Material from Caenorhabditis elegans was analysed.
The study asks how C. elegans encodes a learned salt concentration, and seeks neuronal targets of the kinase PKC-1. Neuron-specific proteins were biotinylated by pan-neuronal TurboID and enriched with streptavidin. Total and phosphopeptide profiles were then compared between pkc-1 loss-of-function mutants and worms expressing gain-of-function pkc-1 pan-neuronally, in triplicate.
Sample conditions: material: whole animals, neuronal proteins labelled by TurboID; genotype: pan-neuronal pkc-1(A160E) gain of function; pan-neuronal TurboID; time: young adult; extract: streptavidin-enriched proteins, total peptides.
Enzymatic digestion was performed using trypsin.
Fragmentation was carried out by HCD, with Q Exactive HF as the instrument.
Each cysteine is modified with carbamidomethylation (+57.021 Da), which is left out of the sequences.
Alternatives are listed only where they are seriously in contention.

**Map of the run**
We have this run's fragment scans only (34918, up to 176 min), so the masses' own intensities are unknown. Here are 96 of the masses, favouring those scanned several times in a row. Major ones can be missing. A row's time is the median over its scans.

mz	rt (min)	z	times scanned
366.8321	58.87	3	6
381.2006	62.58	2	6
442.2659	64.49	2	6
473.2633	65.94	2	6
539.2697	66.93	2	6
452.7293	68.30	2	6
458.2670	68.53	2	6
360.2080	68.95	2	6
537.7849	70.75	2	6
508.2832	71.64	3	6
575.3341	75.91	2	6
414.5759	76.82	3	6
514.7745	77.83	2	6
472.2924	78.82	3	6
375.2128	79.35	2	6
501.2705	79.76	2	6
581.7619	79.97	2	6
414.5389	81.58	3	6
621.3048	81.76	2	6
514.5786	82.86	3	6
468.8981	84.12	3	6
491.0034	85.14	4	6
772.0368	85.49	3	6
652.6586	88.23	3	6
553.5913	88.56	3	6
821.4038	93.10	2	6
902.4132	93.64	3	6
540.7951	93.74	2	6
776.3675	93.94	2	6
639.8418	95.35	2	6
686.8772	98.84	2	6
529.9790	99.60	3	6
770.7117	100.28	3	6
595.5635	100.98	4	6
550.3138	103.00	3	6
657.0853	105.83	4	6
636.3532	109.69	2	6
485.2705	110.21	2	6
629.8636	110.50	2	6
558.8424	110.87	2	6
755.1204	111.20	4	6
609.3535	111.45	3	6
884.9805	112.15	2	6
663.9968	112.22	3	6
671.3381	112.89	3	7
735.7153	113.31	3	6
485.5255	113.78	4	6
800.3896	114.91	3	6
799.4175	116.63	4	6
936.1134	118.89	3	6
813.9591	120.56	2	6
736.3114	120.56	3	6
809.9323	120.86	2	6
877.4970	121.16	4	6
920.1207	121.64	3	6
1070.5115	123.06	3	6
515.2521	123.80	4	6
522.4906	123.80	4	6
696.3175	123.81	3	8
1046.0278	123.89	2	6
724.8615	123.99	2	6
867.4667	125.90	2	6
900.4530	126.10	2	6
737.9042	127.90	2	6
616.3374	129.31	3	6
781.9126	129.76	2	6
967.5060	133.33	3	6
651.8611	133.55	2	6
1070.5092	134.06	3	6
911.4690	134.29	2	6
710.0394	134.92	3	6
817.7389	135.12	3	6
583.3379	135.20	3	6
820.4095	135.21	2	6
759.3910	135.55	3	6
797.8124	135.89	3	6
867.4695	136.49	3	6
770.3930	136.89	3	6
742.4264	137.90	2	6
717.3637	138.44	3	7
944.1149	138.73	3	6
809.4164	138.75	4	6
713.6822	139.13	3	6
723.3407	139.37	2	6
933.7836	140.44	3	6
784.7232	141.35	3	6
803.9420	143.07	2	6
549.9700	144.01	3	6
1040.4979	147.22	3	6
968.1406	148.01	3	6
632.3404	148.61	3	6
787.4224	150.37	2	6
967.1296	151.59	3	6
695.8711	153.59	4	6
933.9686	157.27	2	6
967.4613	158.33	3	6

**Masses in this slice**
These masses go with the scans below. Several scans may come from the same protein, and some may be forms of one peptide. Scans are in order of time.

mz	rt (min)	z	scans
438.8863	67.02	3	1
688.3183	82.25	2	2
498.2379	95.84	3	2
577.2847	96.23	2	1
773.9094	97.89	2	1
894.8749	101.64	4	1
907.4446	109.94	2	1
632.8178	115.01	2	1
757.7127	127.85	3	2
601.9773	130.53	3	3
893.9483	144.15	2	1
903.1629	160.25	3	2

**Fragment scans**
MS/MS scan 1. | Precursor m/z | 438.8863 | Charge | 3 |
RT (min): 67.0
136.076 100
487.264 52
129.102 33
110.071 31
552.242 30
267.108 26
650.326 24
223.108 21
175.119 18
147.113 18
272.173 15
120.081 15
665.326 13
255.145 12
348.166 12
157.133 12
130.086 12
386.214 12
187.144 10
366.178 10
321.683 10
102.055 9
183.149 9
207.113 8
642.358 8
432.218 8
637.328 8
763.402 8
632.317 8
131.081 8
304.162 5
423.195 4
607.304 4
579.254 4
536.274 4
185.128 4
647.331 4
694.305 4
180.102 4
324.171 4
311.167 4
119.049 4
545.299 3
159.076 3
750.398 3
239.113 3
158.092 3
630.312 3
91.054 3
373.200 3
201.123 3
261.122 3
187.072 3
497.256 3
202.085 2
Top hit: HEVGELYTNPR
Estimated confidence: 99%
Other candidates: none in contention
Protein: NADH dehydrogenase [ubiquinone] 1 alpha subcomplex subunit 10, mitochondrial (nuo-4, Q21233)
Peak labels:
136.076  Imm-Y
487.264  y4
110.071  Imm-H
552.242  b5
267.108  b2
650.326  y5
175.119  y1
272.173  y2
665.326  b6
255.145  y2-NH3
348.166  b3-H2O
386.214  y3
366.178  b3
102.055  Imm-E
637.328  a6
763.402  y6
632.317  y5-H2O
423.195  b4
159.076  int. GE-CO
239.113  a2
158.092  y1-NH3
373.200  y6-H2O²⁺
187.072  int. GE

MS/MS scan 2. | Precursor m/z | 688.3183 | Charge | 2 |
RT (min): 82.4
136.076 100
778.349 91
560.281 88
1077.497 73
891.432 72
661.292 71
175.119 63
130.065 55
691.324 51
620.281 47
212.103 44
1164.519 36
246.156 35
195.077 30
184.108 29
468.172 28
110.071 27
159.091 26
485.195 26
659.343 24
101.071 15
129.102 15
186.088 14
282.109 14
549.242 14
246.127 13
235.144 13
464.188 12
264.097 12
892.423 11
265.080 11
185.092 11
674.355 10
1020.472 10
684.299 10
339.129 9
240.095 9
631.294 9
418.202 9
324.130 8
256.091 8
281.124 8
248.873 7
Top hit: NPSGELSAAMQDR
Estimated confidence: 99%
Other candidates: none in contention
Protein: NADH dehydrogenase [ubiquinone] 1 alpha subcomplex subunit 10, mitochondrial (nuo-4, Q21233)
Peak labels:
778.349  y7
1077.497  y10
891.432  y8
175.119  y1
691.324  y6
620.281  y5
212.103  b2
1164.519  y11
195.077  b2-NH3
184.108  a2
468.172  b5-NH3
485.195  b5
101.071  Imm-Q
282.109  b3-NH3
549.242  y4
185.092  int. PS
1020.472  y9
339.129  b4-NH3
631.294  y12²⁺
418.202  y3
281.124  b3-H2O

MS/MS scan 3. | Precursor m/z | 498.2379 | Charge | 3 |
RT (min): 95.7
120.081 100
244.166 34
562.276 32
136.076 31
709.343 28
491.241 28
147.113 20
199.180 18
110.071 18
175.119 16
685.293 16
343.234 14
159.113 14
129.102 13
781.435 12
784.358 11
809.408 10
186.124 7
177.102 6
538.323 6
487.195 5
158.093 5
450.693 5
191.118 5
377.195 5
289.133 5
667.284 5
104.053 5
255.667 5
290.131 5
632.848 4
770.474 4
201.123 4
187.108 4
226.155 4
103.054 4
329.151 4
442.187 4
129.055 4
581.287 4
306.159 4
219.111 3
Top hit: TPHSDFVFANAMR
Estimated confidence: 99%
Other candidates: none in contention
Protein: NADH dehydrogenase [ubiquinone] 1 alpha subcomplex subunit 10, mitochondrial (nuo-4, Q21233)
Peak labels:
120.081  Imm-F
562.276  y5
709.343  y6
491.241  y4
110.071  Imm-H
175.119  y1
685.293  b6
784.358  b7
487.195  int. HSDF
158.093  y1-NH3
191.118  int. FA-CO
377.195  y3
289.133  y2-NH3
667.284  b6-H2O
104.053  Imm-M
306.159  y2
219.111  int. FA

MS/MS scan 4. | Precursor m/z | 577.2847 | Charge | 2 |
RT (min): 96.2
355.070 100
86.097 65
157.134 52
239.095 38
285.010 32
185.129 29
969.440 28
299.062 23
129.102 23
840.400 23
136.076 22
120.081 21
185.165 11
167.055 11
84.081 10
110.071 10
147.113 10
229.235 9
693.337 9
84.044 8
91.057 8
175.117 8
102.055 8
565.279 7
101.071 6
Top hit: ALEFQNFER
Estimated confidence: 99%
Other candidates: none in contention
Protein: Transmembrane GTPase fzo-1 (fzo-1, Q23424)
Peak labels:
86.097  Imm-L/I
157.134  a2
185.129  b2
969.440  y7
840.400  y6
120.081  Imm-F
693.337  y5
84.044  Imm-E-H2O
175.117  y1
102.055  Imm-E
565.279  y4
101.071  Imm-Q

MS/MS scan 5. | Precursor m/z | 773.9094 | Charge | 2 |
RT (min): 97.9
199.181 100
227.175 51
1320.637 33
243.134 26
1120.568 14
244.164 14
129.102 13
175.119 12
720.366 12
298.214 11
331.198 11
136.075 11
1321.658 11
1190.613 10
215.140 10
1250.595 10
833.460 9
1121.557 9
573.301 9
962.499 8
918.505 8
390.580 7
Top hit: LIAEGTELFNQSPK
Estimated confidence: 99%
Other candidates: none in contention
Protein: Golgi-specific brefeldin A-resistance guanine nucleotide exchange factor 1 homolog (gbf-1, G5EGS5)
Peak labels:
199.181  a2
227.175  b2
1320.637  y12
243.134  int. EL
1120.568  y10
244.164  y2
129.102  y1-H2O
720.366  y6
298.214  b3
331.198  y3
215.140  int. EL-CO
833.460  y7
573.301  y5
962.499  y8

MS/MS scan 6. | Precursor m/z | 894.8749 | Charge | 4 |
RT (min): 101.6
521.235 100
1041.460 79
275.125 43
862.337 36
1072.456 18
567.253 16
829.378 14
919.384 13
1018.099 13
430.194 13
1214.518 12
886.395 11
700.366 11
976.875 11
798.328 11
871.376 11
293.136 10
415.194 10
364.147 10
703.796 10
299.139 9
Top hit: EAYYDDLTSHETSLDLDSDSYDPDYVHHHH
Estimated confidence: 90%
Other candidates: none in contention
Protein: NADH dehydrogenase [ubiquinone] 1 alpha subcomplex subunit 10, mitochondrial (nuo-4, Q21233)
Peak labels:
521.235  y8²⁺
1041.460  y8
275.125  y2-H2O
862.337  y14²⁺
567.253  y4
829.378  y6
430.194  y3
293.136  y2
415.194  y6²⁺
364.147  b3
703.796  y11²⁺

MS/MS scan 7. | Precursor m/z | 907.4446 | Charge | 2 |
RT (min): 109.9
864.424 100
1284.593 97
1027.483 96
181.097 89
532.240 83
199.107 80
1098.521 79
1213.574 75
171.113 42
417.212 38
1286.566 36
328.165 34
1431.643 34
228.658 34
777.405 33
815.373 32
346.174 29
Top hit: IAPTFADAYSNMGNTLK
Estimated confidence: 99%
Other candidates: none in contention
Protein: UDP-N-acetylglucosamine--peptide N-acetylglucosaminyltransferase (ogt-1, O18158)
Peak labels:
864.424  y8
1284.593  y12
1027.483  y9
181.097  int. PT-H2O
532.240  int. PTFAD
199.107  int. PT
1098.521  y10
1213.574  y11
171.113  int. PT-CO
417.212  int. APTF
328.165  int. PTF-H2O
1431.643  y13
777.405  y7
815.373  y15²⁺
346.174  int. PTF

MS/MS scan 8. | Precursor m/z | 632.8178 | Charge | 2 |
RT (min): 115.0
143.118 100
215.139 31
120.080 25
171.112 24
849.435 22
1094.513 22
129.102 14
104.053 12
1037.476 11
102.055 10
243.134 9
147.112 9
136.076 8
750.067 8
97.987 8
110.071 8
Top hit: GIGGMMLDTLEK
Estimated confidence: 80%
Other candidates: none in contention
Protein: N-alpha-acetyltransferase 40 (CELE_Y38A10A.7, Q95X11), if the peptide is right
Peak labels:
143.118  a2
215.139  int. TL
171.112  b2
849.435  y7
1094.513  y10
129.102  y1-H2O
104.053  Imm-M
102.055  Imm-E
243.134  int. LE
147.112  y1

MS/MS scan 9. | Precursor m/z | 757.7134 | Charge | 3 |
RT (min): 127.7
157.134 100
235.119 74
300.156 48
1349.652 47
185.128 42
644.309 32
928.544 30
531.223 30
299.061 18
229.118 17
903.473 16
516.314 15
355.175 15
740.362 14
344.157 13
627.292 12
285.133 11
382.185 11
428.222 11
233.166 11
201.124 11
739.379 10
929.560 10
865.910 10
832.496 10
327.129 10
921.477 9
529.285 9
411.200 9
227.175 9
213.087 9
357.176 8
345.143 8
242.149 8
Top hit: AIDLQPHFPDAYCNLANALK
Estimated confidence: 90%
Other candidates: none in contention
Protein: UDP-N-acetylglucosamine--peptide N-acetylglucosaminyltransferase (ogt-1, O18158)
Peak labels:
157.134  a2
235.119  int. PH
300.156  b3
1349.652  y12
185.128  b2
229.118  int. ID
903.473  y8
516.314  y5
285.133  int. HF
382.185  int. PHF
201.124  int. ID-CO
213.087  int. PD
357.176  int. DLQ
242.149  int. LQ

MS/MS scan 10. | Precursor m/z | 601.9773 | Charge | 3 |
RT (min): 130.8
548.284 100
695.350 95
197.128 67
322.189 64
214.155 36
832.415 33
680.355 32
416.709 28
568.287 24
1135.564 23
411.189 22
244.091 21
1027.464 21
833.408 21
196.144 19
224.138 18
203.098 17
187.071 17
Top hit: QLADQLGFVHFPEFR
Estimated confidence: 90%
Other candidates: none in contention
Protein: NADH dehydrogenase [ubiquinone] 1 alpha subcomplex subunit 10, mitochondrial (nuo-4, Q21233)
Peak labels:
548.284  y4
695.350  y5
322.189  y2
214.155  a2
832.415  y6
680.355  y11-NH3²⁺
416.709  y6²⁺
568.287  y9²⁺
1135.564  y9
411.189  b4-NH3
244.091  int. DQ
224.138  b2-H2O
187.071  int. AD

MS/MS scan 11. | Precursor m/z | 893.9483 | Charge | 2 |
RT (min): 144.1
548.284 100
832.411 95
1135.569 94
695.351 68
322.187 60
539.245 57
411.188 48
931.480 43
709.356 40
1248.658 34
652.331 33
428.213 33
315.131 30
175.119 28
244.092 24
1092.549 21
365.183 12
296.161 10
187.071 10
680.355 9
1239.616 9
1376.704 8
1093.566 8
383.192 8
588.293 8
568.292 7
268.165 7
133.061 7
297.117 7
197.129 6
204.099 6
Against scan 10, the neutral mass is about 17.03 Da lighter. Shared peaks include scan 10's y2, y4, y5, y6, y9 and y9²⁺.
Top hit: (pyro)-QLADQLGFVHFPEFR
Estimated confidence: 99%
Other candidates: none in contention
Protein: NADH dehydrogenase [ubiquinone] 1 alpha subcomplex subunit 10, mitochondrial (nuo-4, Q21233)
Peak labels:
548.284  y4
832.411  y6
1135.569  y9
695.351  y5
322.187  y2
539.245  b5
411.188  b4
931.480  y7
709.356  b7
1248.658  y10
652.331  b6
428.213  int. LADQ
315.131  int. ADQ
175.119  y1
244.092  int. DQ
1092.549  b10
296.161  b3
187.071  int. AD
1239.616  b11
1376.704  y11
383.192  a4
568.292  y9²⁺
268.165  a3
197.129  a2

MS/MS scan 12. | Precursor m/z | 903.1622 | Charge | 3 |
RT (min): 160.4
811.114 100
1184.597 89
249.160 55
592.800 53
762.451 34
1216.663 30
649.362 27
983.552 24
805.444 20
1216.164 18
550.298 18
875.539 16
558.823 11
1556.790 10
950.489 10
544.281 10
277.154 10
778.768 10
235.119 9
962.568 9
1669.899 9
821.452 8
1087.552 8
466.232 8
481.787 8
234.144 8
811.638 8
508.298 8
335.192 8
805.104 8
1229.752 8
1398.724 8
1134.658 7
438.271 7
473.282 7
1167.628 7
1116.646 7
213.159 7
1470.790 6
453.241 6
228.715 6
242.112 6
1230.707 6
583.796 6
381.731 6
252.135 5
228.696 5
Top hit: YLPPGAQVVLLSATLPHEILEMTSK
Estimated confidence: 99%
Other candidates: none in contention
Protein: RNA helicase (eif-4a3, Q9BL61)
Peak labels:
811.114  y23³⁺
1184.597  y10
249.160  a2
592.800  y10²⁺
1216.663  y23²⁺ iso1
1216.164  y23²⁺
550.298  int. PPGAQV
1556.790  y14
950.489  y8
544.281  y9²⁺
277.154  b2
235.119  int. PH
1669.899  y15
821.452  y7
1087.552  y9
466.232  y4
234.144  y2
335.192  y3
1398.724  y12
1134.658  b11-NH3
1167.628  y22²⁺
213.159  int. VL
453.241  b4-H2O
583.796  y10-H2O²⁺
252.135  int. PPG

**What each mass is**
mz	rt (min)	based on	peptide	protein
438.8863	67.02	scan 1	HEVGELYTNPR	nuo-4
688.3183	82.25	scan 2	NPSGELSAAMQDR	nuo-4
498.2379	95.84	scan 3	TPHSDFVFANAMR	nuo-4
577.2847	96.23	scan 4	ALEFQNFER	fzo-1
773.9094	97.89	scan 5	LIAEGTELFNQSPK	gbf-1
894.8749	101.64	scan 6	EAYYDDLTSHETSLDLDSDSYDPDYVHHHH	nuo-4
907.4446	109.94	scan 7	IAPTFADAYSNMGNTLK	ogt-1
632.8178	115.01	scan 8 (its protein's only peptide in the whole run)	GIGGMMLDTLEK (uncertain)	N-alpha-acetyltransferase 40 (Q95X11), if the peptide is right (rests on one peptide)
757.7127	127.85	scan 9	AIDLQPHFPDAYCNLANALK	ogt-1
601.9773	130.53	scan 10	QLADQLGFVHFPEFR	nuo-4
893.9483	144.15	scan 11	(pyro)-QLADQLGFVHFPEFR	nuo-4
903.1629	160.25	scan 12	YLPPGAQVVLLSATLPHEILEMTSK	eif-4a3

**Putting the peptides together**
- Scans 1, 2, 3, 6, 10 and 11: 5 peptides of NADH dehydrogenase [ubiquinone] 1 alpha subcomplex subunit 10, mitochondrial (nuo-4, Q21233). These scans cover residues 91-105, 140-152, 180-192, 344-354 and 407-436 of its 436 residues.
- Scans 7 and 9: 2 peptides of UDP-N-acetylglucosamine--peptide N-acetylglucosaminyltransferase (ogt-1, O18158). These scans cover residues 389-408 and 494-510 of its 1151 residues.